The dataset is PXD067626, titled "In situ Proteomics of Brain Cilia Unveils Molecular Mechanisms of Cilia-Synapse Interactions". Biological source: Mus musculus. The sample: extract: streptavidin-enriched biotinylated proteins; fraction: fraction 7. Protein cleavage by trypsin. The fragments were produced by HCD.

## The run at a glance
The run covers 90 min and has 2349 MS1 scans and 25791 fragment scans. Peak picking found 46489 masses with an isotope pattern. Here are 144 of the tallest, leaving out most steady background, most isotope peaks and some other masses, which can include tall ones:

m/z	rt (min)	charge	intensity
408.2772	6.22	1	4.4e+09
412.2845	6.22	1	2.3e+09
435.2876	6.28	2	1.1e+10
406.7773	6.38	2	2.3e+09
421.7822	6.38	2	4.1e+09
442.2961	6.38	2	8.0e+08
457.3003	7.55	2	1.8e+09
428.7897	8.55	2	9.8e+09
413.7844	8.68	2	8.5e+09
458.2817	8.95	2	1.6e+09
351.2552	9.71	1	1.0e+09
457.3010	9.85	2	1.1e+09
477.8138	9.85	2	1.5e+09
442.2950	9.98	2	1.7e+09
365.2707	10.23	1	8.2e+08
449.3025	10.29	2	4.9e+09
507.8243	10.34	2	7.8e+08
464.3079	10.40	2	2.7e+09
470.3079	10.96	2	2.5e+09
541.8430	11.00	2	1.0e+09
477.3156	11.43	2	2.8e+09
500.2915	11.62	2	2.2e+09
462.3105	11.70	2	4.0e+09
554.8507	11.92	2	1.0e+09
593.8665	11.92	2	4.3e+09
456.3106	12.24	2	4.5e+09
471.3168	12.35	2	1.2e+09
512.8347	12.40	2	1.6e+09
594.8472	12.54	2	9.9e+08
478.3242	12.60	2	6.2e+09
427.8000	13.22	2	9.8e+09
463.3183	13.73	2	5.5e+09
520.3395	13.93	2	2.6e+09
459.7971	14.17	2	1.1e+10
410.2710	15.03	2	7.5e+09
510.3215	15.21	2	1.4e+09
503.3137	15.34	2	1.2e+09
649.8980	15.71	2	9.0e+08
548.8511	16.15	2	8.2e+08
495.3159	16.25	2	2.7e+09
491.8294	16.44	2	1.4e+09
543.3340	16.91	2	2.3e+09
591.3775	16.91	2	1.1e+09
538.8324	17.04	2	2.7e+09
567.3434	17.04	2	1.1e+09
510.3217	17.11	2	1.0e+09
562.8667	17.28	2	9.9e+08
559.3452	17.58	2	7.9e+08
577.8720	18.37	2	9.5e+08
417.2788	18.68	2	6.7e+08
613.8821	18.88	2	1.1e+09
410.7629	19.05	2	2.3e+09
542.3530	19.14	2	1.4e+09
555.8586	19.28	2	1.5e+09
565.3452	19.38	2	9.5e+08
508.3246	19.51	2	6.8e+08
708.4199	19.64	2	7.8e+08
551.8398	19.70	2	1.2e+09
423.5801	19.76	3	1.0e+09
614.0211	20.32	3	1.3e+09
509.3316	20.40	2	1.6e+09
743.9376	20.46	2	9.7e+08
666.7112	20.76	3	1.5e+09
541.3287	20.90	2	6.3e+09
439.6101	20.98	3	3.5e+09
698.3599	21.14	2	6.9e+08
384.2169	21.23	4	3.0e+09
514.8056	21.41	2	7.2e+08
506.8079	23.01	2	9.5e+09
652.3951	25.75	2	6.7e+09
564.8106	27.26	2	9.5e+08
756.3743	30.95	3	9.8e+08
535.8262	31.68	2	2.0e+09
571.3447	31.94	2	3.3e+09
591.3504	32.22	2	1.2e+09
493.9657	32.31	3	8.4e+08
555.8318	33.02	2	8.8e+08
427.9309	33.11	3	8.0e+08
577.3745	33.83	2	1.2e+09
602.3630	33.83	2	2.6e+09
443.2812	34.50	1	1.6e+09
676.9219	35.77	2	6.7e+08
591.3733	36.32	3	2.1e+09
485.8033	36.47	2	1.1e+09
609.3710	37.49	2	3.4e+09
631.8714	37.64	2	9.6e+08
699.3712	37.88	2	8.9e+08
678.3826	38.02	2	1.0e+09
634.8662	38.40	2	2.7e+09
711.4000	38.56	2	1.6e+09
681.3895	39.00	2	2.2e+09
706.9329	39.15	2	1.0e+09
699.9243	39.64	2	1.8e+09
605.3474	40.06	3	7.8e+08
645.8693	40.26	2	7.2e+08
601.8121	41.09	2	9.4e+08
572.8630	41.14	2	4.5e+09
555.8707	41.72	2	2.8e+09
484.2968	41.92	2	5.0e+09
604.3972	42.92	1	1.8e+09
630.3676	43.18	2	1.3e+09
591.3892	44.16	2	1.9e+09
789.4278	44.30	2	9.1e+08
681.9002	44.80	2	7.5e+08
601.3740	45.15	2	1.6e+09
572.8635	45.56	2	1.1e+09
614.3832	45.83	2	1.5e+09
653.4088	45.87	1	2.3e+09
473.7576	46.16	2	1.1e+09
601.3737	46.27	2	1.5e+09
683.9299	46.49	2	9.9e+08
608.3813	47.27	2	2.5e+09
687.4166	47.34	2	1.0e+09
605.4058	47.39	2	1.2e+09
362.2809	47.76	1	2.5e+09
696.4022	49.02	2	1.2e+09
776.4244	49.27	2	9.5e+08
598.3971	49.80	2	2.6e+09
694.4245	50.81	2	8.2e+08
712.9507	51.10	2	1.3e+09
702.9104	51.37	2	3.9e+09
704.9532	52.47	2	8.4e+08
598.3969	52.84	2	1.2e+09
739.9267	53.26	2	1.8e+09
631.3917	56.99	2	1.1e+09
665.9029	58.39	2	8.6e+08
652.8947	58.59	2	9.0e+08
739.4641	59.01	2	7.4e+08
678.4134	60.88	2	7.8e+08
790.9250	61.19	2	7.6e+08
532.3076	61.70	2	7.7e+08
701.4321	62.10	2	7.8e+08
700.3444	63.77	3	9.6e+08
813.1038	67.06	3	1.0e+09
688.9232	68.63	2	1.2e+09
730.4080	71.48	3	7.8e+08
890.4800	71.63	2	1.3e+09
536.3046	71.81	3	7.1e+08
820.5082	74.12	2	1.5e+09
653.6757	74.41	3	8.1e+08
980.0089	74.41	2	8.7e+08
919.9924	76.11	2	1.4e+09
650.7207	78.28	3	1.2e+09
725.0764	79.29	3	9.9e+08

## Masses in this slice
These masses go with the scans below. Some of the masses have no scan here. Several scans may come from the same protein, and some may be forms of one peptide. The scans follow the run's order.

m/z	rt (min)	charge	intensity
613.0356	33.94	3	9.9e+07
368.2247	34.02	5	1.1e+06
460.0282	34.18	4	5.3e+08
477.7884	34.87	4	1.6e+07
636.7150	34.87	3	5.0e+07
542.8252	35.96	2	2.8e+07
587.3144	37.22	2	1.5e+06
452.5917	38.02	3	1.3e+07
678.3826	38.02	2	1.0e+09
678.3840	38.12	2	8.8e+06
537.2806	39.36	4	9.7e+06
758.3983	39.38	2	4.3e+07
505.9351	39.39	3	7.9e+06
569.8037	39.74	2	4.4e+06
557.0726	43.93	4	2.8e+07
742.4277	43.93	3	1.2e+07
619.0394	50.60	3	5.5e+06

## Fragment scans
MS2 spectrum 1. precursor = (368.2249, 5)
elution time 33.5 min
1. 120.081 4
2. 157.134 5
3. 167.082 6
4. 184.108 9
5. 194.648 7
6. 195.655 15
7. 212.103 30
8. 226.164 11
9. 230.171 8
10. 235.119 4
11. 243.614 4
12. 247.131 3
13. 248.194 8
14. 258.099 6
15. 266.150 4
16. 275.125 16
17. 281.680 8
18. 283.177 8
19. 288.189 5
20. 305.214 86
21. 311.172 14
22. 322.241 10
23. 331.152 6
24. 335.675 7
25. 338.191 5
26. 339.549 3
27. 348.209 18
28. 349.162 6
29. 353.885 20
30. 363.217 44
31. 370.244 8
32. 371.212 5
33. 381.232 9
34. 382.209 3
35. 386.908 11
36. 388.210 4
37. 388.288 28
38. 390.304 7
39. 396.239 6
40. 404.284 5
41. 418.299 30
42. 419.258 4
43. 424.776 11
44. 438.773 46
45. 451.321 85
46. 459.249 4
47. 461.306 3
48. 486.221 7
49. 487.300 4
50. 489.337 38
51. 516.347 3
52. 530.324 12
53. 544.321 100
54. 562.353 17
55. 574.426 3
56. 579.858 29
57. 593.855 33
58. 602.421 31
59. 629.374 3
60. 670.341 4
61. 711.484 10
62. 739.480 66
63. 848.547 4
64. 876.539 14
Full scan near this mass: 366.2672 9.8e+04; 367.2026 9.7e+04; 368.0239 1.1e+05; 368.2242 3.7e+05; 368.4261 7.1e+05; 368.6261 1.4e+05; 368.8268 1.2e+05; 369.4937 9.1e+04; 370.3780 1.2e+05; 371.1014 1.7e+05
Plausible peptides: {"[TMTpro]-IAIHHPNVAEK[TMTpro]": "high"}
Explained peaks:
* 184.108 = int(PN-CO)
* 212.103 = int(PN)
* 226.164 = y1++
* 235.119 = int(HP)
* 247.131 = int(HH-CO)
* 275.125 = int(HH)
* 281.680 = y2-H2O++
* 305.214 = intact tag
* 311.172 = int(PNV)
* 349.162 = int(HPN)
* 363.217 = b7+++
* 370.244 = b4++
* 382.209 = int(PNVA)
* 388.210 = int(IHH)
* 390.304 = a1
* 396.239 = b8+++
* 418.299 = b1
* 438.773 = b5++
* 451.321 = y1
* 459.249 = int(AIHH)
* 486.221 = int(HHPN)
* 487.300 = b6++
* 489.337 = b2
* 544.321 = b7++
* 562.353 = y2-H2O
* 574.426 = a3
* 593.855 = b8++
* 602.421 = b3
* 629.374 = b9++
* 711.484 = a4
* 739.480 = b4
* 848.547 = a5
* 876.539 = b5

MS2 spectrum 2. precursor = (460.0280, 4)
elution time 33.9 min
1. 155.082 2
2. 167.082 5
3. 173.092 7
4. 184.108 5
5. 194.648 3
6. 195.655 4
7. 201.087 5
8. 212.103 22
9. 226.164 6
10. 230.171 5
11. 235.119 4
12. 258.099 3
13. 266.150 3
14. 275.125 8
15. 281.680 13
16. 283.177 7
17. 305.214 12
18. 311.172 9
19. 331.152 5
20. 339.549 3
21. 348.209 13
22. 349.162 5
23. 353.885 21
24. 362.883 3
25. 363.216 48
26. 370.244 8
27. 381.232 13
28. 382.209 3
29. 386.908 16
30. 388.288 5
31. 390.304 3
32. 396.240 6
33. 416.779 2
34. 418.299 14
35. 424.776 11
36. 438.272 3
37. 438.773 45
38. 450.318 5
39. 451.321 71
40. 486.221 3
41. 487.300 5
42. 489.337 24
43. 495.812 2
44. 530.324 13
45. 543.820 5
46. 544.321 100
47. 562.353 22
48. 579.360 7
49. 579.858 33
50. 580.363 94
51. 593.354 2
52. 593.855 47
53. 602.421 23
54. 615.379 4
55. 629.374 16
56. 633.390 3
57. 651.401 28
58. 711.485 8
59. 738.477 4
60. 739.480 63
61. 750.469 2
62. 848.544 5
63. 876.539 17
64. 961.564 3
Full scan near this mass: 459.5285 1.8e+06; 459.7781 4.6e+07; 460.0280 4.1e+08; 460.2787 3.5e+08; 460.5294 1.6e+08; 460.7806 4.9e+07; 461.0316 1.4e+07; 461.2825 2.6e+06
The same neutral mass as scan 1, at another charge and at about the same time. Shared peaks include that scan's b6++, b7++, b7+++, b8++, b8+++, b9++, y1 and y1++.
Plausible peptides: {"[TMTpro]-IAIHHPNVAEK[TMTpro]": "high"}
Explained peaks:
* 173.092 = int(AE-CO)
* 184.108 = int(PN-CO)
* 201.087 = int(AE)
* 212.103 = int(PN)
* 226.164 = y1++
* 235.119 = int(HP)
* 275.125 = int(HH)
* 281.680 = y2-H2O++
* 305.214 = intact tag
* 311.172 = int(PNV)
* 349.162 = int(HPN)
* 363.216 = b7+++
* 370.244 = b4++
* 382.209 = int(PNVA)
* 390.304 = a1
* 396.240 = b8+++
* 418.299 = b1
* 438.773 = b5++
* 451.321 = y1
* 486.221 = int(HHPN)
* 487.300 = b6++
* 489.337 = b2
* 544.321 = b7++
* 562.353 = y2-H2O
* 580.363 = y2
* 593.855 = b8++
* 602.421 = b3
* 629.374 = b9++
* 633.390 = y3-H2O
* 651.401 = y3
* 711.485 = a4
* 739.480 = b4
* 750.469 = y4
* 848.544 = a5
* 876.539 = b5
* 961.564 = y6

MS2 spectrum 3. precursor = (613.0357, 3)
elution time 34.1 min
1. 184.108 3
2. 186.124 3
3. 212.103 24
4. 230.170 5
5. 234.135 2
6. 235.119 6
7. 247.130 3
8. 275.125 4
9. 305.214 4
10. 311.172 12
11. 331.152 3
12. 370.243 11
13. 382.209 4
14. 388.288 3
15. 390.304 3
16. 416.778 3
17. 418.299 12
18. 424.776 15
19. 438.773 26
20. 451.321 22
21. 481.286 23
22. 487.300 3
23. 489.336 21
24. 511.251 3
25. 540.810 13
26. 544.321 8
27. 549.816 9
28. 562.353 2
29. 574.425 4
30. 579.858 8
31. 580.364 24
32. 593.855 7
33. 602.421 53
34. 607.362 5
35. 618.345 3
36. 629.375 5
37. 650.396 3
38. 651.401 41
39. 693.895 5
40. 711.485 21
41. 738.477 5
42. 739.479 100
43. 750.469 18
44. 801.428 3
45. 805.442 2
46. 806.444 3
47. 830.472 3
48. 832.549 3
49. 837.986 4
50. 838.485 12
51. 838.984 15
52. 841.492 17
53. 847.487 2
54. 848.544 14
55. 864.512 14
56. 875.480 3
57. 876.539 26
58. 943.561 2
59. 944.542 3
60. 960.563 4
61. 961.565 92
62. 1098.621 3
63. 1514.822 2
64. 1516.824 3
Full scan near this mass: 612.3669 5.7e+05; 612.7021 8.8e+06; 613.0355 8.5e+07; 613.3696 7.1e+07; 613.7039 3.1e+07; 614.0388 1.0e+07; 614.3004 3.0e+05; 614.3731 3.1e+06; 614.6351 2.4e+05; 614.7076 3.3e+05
Same neutral mass as scan 2, at another charge and at about the same time. The peaks in common include that scan's b7++, b8++, b9++, y1, y2, y3, y4 and y6.
Plausible peptides: {"[TMTpro]-IAIHHPNVAEK[TMTpro]": "high"}
Explained peaks:
* 184.108 = int(PN-CO)
* 212.103 = int(PN)
* 235.119 = int(HP)
* 247.130 = int(HH-CO)
* 275.125 = int(HH)
* 305.214 = intact tag
* 311.172 = int(PNV)
* 370.243 = b4++
* 382.209 = int(PNVA)
* 390.304 = a1
* 418.299 = b1
* 438.773 = b5++
* 451.321 = y1
* 481.286 = y6++
* 487.300 = b6++
* 489.336 = b2
* 511.251 = int(PNVAE)
* 540.810 = y7-H2O++
* 544.321 = b7++
* 549.816 = y7++
* 562.353 = y2-H2O
* 574.425 = a3
* 580.364 = y2
* 593.855 = b8++
* 602.421 = b3
* 607.362 = parent-NH3+++
* 618.345 = y8++
* 629.375 = b9++
* 651.401 = y3
* 693.895 = b10++
* 711.485 = a4
* 739.479 = b4
* 750.469 = y4
* 847.487 = y5-NH3
* 848.544 = a5
* 864.512 = y5
* 876.539 = b5
* 943.561 = y6-H2O
* 944.542 = y6-NH3
* 961.565 = y6
* 1098.621 = y7

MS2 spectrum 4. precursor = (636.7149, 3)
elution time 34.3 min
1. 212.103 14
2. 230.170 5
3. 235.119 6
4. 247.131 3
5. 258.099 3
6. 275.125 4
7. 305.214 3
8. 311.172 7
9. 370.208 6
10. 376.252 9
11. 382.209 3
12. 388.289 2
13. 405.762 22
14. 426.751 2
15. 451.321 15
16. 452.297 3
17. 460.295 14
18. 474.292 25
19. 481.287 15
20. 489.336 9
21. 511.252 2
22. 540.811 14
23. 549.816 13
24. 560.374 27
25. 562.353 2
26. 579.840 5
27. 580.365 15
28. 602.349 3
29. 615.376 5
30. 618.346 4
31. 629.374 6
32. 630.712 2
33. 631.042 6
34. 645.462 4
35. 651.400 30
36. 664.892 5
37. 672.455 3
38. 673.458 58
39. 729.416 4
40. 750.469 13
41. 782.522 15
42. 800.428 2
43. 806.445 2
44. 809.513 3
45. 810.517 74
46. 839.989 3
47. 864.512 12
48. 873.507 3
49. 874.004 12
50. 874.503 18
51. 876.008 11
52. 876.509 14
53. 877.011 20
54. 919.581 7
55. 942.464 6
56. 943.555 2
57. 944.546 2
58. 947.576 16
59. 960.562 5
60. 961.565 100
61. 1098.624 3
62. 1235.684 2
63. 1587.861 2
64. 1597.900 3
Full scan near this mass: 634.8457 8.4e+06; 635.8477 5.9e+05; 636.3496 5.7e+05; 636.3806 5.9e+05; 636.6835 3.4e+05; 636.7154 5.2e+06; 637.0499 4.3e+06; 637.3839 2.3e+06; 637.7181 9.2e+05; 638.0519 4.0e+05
Compared with scan 1, the neutral mass is about 71.03 Da heavier. The peaks in common include scan 1's y1. Moved by the same mass, divided by the ion's charge: that scan's b1 to 489.336 (b2 here), b2 to 560.374 (b3 here), b3 to 673.458 (b4 here), b4 to 810.517 (b5 here), b4++ to 405.762 (b5++ here).
Plausible peptides: {"[TMTpro]-AIAIHHPNVAEK[TMTpro]": "high"}
Explained peaks:
* 212.103 = int(PN)
* 235.119 = int(HP)
* 247.131 = int(HH-CO)
* 275.125 = int(HH)
* 305.214 = intact tag
* 311.172 = int(PNV)
* 376.252 = b1
* 382.209 = int(PNVA)
* 405.762 = b5++
* 451.321 = y1
* 474.292 = b6++
* 481.287 = y6++
* 489.336 = b2
* 511.252 = int(PNVAE)
* 540.811 = y7-H2O++
* 549.816 = y7++
* 560.374 = b3
* 562.353 = y2-H2O
* 579.840 = b8++
* 580.365 = y2
* 618.346 = y8++
* 629.374 = b9++
* 630.712 = parent-H2O+++
* 631.042 = parent-NH3+++
* 645.462 = a4
* 651.400 = y3
* 664.892 = b10++
* 673.458 = b4
* 729.416 = b11++
* 750.469 = y4
* 782.522 = a5
* 810.517 = b5
* 864.512 = y5
* 919.581 = a6
* 943.555 = y6-H2O
* 944.546 = y6-NH3
* 947.576 = b6
* 961.565 = y6
* 1098.624 = y7
* 1235.684 = y8

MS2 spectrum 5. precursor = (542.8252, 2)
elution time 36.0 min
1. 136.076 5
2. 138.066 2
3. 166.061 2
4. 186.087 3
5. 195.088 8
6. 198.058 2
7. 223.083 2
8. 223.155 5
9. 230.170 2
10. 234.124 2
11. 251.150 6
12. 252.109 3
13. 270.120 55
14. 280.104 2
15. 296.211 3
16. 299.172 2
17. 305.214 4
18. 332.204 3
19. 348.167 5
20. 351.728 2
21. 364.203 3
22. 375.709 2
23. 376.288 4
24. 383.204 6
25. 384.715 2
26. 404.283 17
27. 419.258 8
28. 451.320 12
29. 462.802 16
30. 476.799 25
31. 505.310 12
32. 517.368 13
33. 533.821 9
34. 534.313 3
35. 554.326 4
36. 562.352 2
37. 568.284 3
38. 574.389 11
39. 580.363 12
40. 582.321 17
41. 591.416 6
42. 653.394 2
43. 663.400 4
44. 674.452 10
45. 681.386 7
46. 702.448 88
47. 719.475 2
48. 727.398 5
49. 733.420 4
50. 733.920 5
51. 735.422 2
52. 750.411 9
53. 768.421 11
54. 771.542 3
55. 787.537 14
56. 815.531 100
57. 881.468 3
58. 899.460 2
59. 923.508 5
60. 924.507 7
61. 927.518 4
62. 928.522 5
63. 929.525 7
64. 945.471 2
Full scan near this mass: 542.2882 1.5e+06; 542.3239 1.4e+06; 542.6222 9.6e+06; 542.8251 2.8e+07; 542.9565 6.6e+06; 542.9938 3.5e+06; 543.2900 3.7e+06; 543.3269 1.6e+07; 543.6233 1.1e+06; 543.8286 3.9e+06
Plausible peptides: {"[TMTpro]-VLGQLHGG": "high"}
Explained peaks:
* 186.087 = int(GQ)
* 195.088 = int(HG)
* 223.155 = int(LH-CO)
* 251.150 = int(LH)
* 252.109 = y3-H2O
* 270.120 = y3
* 299.172 = int(LGQ)
* 305.214 = intact tag
* 376.288 = a1
* 383.204 = y4
* 404.283 = b1
* 476.799 = b6++
* 505.310 = b7++
* 517.368 = b2
* 533.821 = parent-H2O++
* 534.313 = parent-NH3++
* 568.284 = y6
* 574.389 = b3
* 674.452 = a4
* 702.448 = b4
* 787.537 = a5
* 815.531 = b5

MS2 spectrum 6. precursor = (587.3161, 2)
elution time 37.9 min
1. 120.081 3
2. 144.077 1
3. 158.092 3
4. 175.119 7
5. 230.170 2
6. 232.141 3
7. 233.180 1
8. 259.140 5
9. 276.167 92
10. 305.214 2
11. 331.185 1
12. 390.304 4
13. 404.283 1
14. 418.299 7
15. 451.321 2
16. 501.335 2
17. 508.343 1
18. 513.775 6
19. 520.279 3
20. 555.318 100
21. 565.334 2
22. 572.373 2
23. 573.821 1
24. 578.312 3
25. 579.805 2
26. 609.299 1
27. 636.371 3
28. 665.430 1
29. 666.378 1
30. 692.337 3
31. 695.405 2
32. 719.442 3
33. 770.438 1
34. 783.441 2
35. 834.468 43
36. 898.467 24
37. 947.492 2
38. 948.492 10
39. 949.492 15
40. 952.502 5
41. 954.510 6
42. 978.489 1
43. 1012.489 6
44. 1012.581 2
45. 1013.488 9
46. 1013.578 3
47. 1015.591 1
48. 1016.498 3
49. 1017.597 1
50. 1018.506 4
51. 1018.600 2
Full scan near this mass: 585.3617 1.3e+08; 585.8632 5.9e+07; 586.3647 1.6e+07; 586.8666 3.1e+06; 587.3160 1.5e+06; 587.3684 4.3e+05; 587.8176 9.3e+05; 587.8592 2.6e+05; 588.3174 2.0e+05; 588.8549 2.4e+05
Plausible peptides: {"[TMTpro]-LM[Oxidation]AFDTR": "high"}
Explained peaks:
* 120.081 = Imm-F
* 158.092 = y1-NH3
* 175.119 = y1
* 259.140 = y2-NH3
* 276.167 = y2
* 305.214 = intact tag
* 390.304 = a1
* 418.299 = b1
* 501.335 = b2-CH4SO
* 555.318 = parent-CH4SO++
* 565.334 = b2
* 572.373 = b3-CH4SO
* 578.312 = parent-H2O++
* 609.299 = y5
* 636.371 = b3
* 692.337 = y6-CH4SO
* 719.442 = b4-CH4SO
* 783.441 = b4
* 834.468 = b5-CH4SO
* 898.467 = b5

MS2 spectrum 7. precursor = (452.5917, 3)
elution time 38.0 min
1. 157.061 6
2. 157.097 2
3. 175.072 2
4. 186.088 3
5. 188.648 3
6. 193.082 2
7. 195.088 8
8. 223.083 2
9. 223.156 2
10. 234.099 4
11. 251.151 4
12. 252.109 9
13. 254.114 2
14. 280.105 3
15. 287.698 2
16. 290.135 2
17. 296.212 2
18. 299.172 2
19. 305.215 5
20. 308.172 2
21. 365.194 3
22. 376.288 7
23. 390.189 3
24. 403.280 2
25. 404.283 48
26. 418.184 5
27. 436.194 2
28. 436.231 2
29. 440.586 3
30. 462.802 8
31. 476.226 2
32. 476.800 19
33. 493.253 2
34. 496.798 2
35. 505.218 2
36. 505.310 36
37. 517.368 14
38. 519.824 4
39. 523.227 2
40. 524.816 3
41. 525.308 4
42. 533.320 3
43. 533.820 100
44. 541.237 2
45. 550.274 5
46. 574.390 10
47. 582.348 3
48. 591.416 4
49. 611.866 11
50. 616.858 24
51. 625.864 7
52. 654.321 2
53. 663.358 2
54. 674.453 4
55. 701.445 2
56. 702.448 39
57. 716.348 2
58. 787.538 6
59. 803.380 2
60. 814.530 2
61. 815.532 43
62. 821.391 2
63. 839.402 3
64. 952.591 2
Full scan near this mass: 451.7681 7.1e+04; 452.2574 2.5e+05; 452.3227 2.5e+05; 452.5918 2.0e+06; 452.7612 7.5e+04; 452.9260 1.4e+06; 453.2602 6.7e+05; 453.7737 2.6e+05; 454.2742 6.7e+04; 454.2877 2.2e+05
Against scan 5, the neutral mass is about 271.12 Da heavier. Recurring here: that scan's b1, b2, b3, b4, b5, b6++ and b7++. Moved by the same mass: that scan's y3 to 541.237 (y6 here), y4 to 654.321 (y7 here), y6 to 839.402 (y9 here).
Plausible peptides: {"[TMTpro]-VLGQLHGGPSS": "high"}
Explained peaks:
* 175.072 = y2-H2O
* 186.088 = int(GQ)
* 193.082 = y2
* 195.088 = int(HG)
* 223.156 = int(LH-CO)
* 251.151 = int(LH)
* 252.109 = int(HGG)
* 290.135 = y3
* 299.172 = int(LGQ)
* 305.215 = intact tag
* 308.172 = int(LHG)
* 365.194 = int(LHGG)
* 376.288 = a1
* 404.283 = b1
* 436.231 = int(GQLH)
* 476.800 = b6++
* 496.798 = b7-NH3++
* 505.310 = b7++
* 517.368 = b2
* 523.227 = y6-H2O
* 524.816 = b8-H2O++
* 525.308 = b8-NH3++
* 533.820 = b8++
* 541.237 = y6
* 574.390 = b3
* 582.348 = b9++
* 616.858 = b10-H2O++
* 625.864 = b10++
* 654.321 = y7
* 674.453 = a4
* 702.448 = b4
* 787.538 = a5
* 815.532 = b5
* 821.391 = y9-H2O
* 839.402 = y9
* 952.591 = b6

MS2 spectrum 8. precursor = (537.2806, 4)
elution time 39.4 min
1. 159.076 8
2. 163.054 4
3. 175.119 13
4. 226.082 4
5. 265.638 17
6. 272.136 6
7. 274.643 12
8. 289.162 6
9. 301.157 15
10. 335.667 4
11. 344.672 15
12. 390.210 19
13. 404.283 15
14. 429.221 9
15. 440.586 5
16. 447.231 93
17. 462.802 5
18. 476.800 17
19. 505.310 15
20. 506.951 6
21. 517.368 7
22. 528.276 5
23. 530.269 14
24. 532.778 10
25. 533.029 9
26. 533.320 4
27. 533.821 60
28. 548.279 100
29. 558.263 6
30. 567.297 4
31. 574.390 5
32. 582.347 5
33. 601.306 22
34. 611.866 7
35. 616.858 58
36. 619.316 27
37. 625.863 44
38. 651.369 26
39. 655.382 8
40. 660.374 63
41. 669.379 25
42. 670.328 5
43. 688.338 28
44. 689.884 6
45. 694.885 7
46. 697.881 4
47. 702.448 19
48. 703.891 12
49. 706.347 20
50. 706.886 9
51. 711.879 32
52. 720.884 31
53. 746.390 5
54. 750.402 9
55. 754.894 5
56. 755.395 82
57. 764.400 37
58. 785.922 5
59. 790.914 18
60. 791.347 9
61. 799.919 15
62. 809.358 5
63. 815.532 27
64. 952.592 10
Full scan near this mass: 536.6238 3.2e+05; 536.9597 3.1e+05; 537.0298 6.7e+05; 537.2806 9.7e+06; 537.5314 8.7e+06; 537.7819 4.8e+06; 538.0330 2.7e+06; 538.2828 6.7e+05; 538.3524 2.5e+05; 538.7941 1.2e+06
Against scan 7, this peptide measures about 790.34 Da heavier. The peaks in common include that scan's b4, b5, b6, b6++, b7++, b8++, b9++ and b10++.
Plausible peptides: {"[TMTpro]-VLGQLHGGPSSCSATGTNR": "high"}
Explained peaks:
* 159.076 = int(SA)
* 175.119 = y1
* 265.638 = y5-H2O++
* 272.136 = y2-NH3
* 274.643 = y5++
* 289.162 = y2
* 301.157 = y6-H2O++
* 344.672 = y7-H2O++
* 390.210 = y3
* 404.283 = b1
* 429.221 = y4-H2O
* 447.231 = y4
* 476.800 = b6++
* 505.310 = b7++
* 517.368 = b2
* 530.269 = y5-H2O
* 532.778 = parent-H2O++++
* 533.029 = parent-NH3++++
* 533.821 = b8++
* 548.279 = y5
* 574.390 = b3
* 582.347 = b9++
* 601.306 = y6-H2O
* 616.858 = b10-H2O++
* 619.316 = y6
* 625.863 = b10++
* 660.374 = b11-H2O++
* 669.379 = b11++
* 688.338 = y7-H2O
* 702.448 = b4
* 706.347 = y7
* 711.879 = b12-H2O++
* 720.884 = b12++
* 755.395 = b13-H2O++
* 764.400 = b13++
* 790.914 = b14-H2O++
* 791.347 = y8-H2O
* 799.919 = b14++
* 809.358 = y8
* 815.532 = b5
* 952.592 = b6

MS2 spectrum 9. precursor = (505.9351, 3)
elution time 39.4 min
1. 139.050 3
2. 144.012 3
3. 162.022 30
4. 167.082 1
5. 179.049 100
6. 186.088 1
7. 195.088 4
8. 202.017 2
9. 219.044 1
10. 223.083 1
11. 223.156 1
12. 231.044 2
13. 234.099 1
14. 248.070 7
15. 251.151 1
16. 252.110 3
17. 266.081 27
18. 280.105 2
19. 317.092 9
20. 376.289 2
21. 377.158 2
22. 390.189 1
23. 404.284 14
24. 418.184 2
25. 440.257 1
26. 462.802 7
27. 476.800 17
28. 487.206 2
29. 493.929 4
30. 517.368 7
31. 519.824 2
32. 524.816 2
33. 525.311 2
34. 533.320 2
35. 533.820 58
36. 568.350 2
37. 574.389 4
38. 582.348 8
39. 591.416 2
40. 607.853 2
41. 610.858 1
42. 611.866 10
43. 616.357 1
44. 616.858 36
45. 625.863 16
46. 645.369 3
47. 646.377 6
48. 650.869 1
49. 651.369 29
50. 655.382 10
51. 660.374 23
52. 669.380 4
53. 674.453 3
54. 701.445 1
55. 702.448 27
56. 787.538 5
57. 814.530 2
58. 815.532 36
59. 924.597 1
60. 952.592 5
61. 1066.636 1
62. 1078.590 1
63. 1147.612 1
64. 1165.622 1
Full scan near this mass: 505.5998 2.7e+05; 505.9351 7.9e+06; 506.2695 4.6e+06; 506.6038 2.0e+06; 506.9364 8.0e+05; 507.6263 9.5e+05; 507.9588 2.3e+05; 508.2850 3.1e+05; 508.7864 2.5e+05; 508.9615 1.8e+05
Relative to scan 7, this peptide measures about 160.03 Da heavier. Shared peaks include scan 7's b3, b4, b5, b6, b6++, b8++, b9++ and b10++.
Plausible peptides: {"[TMTpro]-VLGQLHGGPSSC[Carbamidomethyl]": "high"}
Explained peaks:
* 179.049 = y1
* 186.088 = int(GQ)
* 195.088 = int(HG)
* 223.156 = int(LH-CO)
* 248.070 = y2-H2O
* 251.151 = int(LH)
* 252.110 = int(HGG)
* 266.081 = y2
* 376.289 = a1
* 404.284 = b1
* 476.800 = b6++
* 517.368 = b2
* 524.816 = b8-H2O++
* 525.311 = b8-NH3++
* 533.820 = b8++
* 574.389 = b3
* 582.348 = b9++
* 616.858 = b10-H2O++
* 625.863 = b10++
* 660.374 = b11-H2O++
* 669.380 = b11++
* 674.453 = a4
* 702.448 = b4
* 787.538 = a5
* 815.532 = b5
* 924.597 = a6
* 952.592 = b6
* 1066.636 = b8

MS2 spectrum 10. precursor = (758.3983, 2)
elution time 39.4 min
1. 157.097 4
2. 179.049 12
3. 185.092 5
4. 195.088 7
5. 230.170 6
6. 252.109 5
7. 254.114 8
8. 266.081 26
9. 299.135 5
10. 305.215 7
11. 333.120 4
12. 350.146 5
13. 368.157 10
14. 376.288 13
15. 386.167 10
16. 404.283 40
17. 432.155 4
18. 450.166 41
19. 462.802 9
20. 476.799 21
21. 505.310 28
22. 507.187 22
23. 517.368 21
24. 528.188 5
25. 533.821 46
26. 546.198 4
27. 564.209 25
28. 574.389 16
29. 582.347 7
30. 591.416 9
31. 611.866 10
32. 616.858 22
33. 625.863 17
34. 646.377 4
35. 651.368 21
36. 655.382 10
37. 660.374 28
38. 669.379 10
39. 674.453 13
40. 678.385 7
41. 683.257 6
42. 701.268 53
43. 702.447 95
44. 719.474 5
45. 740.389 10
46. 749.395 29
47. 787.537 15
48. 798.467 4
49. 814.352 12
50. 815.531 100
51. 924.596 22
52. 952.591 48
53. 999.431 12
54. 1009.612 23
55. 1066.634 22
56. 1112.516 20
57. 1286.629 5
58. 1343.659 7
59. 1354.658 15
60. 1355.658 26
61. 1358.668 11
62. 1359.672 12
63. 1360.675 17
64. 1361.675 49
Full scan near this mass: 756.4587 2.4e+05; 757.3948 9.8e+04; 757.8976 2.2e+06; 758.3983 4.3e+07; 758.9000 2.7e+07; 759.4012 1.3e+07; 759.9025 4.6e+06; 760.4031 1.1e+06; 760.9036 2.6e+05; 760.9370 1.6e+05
The same neutral mass as scan 9, in a different charge state and at about the same time. Shared peaks include that scan's b6++, b8, b8++, b9++, b10++, b11++, y1 and y2.
Plausible peptides: {"[TMTpro]-VLGQLHGGPSSC[Carbamidomethyl]": "high"}
Explained peaks:
* 157.097 = int(PS-CO)
* 179.049 = y1
* 185.092 = int(PS)
* 195.088 = int(HG)
* 252.109 = int(HGG)
* 266.081 = y2
* 299.135 = int(GGPS)
* 305.215 = intact tag
* 376.288 = a1
* 404.283 = b1
* 432.155 = y4-H2O
* 450.166 = y4
* 476.799 = b6++
* 505.310 = b7++
* 507.187 = y5
* 517.368 = b2
* 533.821 = b8++
* 546.198 = y6-H2O
* 564.209 = y6
* 574.389 = b3
* 582.347 = b9++
* 616.858 = b10-H2O++
* 625.863 = b10++
* 660.374 = b11-H2O++
* 669.379 = b11++
* 674.453 = a4
* 683.257 = y7-H2O
* 701.268 = y7
* 702.447 = b4
* 749.395 = parent-H2O++
* 787.537 = a5
* 814.352 = y8
* 815.531 = b5
* 924.596 = a6
* 952.591 = b6
* 999.431 = y10
* 1009.612 = b7
* 1066.634 = b8
* 1112.516 = y11

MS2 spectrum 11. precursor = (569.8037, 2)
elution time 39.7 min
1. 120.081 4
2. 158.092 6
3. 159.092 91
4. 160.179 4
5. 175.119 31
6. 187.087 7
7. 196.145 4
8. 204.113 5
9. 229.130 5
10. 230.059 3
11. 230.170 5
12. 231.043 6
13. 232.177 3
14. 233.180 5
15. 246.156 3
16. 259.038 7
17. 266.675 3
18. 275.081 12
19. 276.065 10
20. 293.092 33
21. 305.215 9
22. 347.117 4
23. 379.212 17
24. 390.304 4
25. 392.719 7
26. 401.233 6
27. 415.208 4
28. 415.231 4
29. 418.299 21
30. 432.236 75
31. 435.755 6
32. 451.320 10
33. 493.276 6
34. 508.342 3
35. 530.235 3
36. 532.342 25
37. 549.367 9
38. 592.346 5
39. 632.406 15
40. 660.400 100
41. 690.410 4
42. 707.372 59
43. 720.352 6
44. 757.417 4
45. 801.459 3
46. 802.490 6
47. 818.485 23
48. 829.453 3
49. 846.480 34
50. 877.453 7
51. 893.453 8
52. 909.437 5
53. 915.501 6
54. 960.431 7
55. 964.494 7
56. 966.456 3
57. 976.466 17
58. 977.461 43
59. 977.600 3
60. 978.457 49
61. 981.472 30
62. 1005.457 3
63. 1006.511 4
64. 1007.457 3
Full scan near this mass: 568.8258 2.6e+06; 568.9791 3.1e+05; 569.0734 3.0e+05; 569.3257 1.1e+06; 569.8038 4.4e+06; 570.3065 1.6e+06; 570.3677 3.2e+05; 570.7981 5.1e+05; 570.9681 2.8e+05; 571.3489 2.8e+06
Plausible peptides: {"[TMTpro]-GMVDWAR": "low"}
Explained peaks:
* 158.092 = y1-NH3
* 159.092 = Imm-W
* 175.119 = y1
* 229.130 = y2-NH3
* 246.156 = y2
* 305.215 = intact tag
* 415.208 = y3-NH3
* 432.236 = y3
* 493.276 = b2
* 530.235 = y4-NH3
* 592.346 = b3
* 707.372 = b4
* 893.453 = b5
* 964.494 = b6

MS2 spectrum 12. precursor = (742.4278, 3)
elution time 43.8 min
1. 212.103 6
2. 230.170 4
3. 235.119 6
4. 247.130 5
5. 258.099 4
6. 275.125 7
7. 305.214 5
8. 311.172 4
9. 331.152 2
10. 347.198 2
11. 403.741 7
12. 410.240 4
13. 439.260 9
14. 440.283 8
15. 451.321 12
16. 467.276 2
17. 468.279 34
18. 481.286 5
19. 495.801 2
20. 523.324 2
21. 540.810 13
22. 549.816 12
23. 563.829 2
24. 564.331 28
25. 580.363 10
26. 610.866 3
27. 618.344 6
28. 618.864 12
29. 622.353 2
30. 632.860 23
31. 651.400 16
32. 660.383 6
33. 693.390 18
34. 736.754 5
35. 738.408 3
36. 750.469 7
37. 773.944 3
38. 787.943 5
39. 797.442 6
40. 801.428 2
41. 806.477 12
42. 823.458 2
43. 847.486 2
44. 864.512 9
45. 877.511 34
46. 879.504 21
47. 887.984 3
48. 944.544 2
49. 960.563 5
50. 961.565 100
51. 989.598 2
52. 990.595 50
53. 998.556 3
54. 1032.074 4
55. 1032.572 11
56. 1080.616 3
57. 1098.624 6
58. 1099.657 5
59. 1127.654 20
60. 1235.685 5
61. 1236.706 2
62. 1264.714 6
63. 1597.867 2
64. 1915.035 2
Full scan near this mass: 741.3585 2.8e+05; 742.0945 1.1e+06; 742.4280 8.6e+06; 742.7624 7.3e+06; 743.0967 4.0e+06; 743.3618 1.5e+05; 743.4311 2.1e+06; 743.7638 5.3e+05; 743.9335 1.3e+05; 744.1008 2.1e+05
Compared with scan 4, the neutral mass is about 317.14 Da heavier. The peaks in common include that scan's y4, y5, y6, y6++, y7, y7++, y8 and y8++. Moved by the same mass: that scan's b1 to 693.390 (b4 here), b2 to 806.477 (b5 here), b3 to 877.511 (b6 here), b4 to 990.595 (b7 here), b5 to 1127.654 (b8 here).
Plausible peptides: {"[TMTpro]-YPGAIAIHHPNVAEK[TMTpro]": "high"}
Explained peaks:
* 212.103 = int(PN)
* 235.119 = int(HP)
* 247.130 = int(HH-CO)
* 275.125 = int(HH)
* 305.214 = intact tag
* 311.172 = int(PNV)
* 410.240 = int(PGAIA)
* 440.283 = a1
* 451.321 = y1
* 468.279 = b1
* 481.286 = y6++
* 523.324 = int(PGAIAI)
* 540.810 = y7-H2O++
* 549.816 = y7++
* 564.331 = b8++
* 580.363 = y2
* 618.344 = y8++
* 622.353 = b3
* 632.860 = b9++
* 651.400 = y3
* 693.390 = b4
* 736.754 = parent-NH3+++
* 738.408 = b11++
* 750.469 = y4
* 787.943 = b12++
* 806.477 = b5
* 823.458 = b13++
* 847.486 = y5-NH3
* 864.512 = y5
* 877.511 = b6
* 879.504 = y14++
* 887.984 = b14++
* 944.544 = y6-NH3
* 961.565 = y6
* 990.595 = b7
* 1080.616 = y7-H2O
* 1098.624 = y7
* 1099.657 = a8
* 1127.654 = b8
* 1235.685 = y8
* 1264.714 = b9

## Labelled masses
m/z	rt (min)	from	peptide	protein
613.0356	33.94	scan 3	[TMTpro]-IAIHHPNVAEK[TMTpro]	Protease 1 (P15636) of Achromobacter lyticus, a contaminant
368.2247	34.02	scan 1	[TMTpro]-IAIHHPNVAEK[TMTpro]	Protease 1 (P15636) of Achromobacter lyticus, a contaminant
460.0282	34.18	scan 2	[TMTpro]-IAIHHPNVAEK[TMTpro]	Protease 1 (P15636) of Achromobacter lyticus, a contaminant
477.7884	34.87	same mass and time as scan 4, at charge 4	[TMTpro]-AIAIHHPNVAEK[TMTpro]	Protease 1 (P15636) of Achromobacter lyticus, a contaminant
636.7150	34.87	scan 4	[TMTpro]-AIAIHHPNVAEK[TMTpro]	Protease 1 (P15636) of Achromobacter lyticus, a contaminant
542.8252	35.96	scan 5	[TMTpro]-VLGQLHGG	Protease 1 (P15636) of Achromobacter lyticus, a contaminant
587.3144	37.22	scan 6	[TMTpro]-LM[Oxidation]AFDTR	Gna13
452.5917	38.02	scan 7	[TMTpro]-VLGQLHGGPSS	Protease 1 (P15636) of Achromobacter lyticus, a contaminant
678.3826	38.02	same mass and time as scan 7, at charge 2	[TMTpro]-VLGQLHGGPSS	Protease 1 (P15636) of Achromobacter lyticus, a contaminant
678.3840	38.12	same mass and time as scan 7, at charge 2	[TMTpro]-VLGQLHGGPSS	Protease 1 (P15636) of Achromobacter lyticus, a contaminant
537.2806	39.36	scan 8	[TMTpro]-VLGQLHGGPSSCSATGTNR	Protease 1 (P15636) of Achromobacter lyticus, a contaminant
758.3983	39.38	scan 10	[TMTpro]-VLGQLHGGPSSC[Carbamidomethyl]	Protease 1 (P15636) of Achromobacter lyticus, a contaminant
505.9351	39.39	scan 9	[TMTpro]-VLGQLHGGPSSC[Carbamidomethyl]	Protease 1 (P15636) of Achromobacter lyticus, a contaminant
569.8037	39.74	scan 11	[TMTpro]-GMVDWAR (uncertain)	Adgrb3, if the peptide is right
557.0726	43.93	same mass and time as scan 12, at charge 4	[TMTpro]-YPGAIAIHHPNVAEK[TMTpro]	Protease 1 (P15636) of Achromobacter lyticus, a contaminant
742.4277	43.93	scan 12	[TMTpro]-YPGAIAIHHPNVAEK[TMTpro]	Protease 1 (P15636) of Achromobacter lyticus, a contaminant
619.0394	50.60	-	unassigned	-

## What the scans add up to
- Scans 1, 2, 3, 4, 5, 7, 8, 9, 10 and 12: 7 peptides of Protease 1 (P15636, Achromobacter lyticus), a common contaminant. These scans cover residues 346-360 and 410-428 of its 653 residues.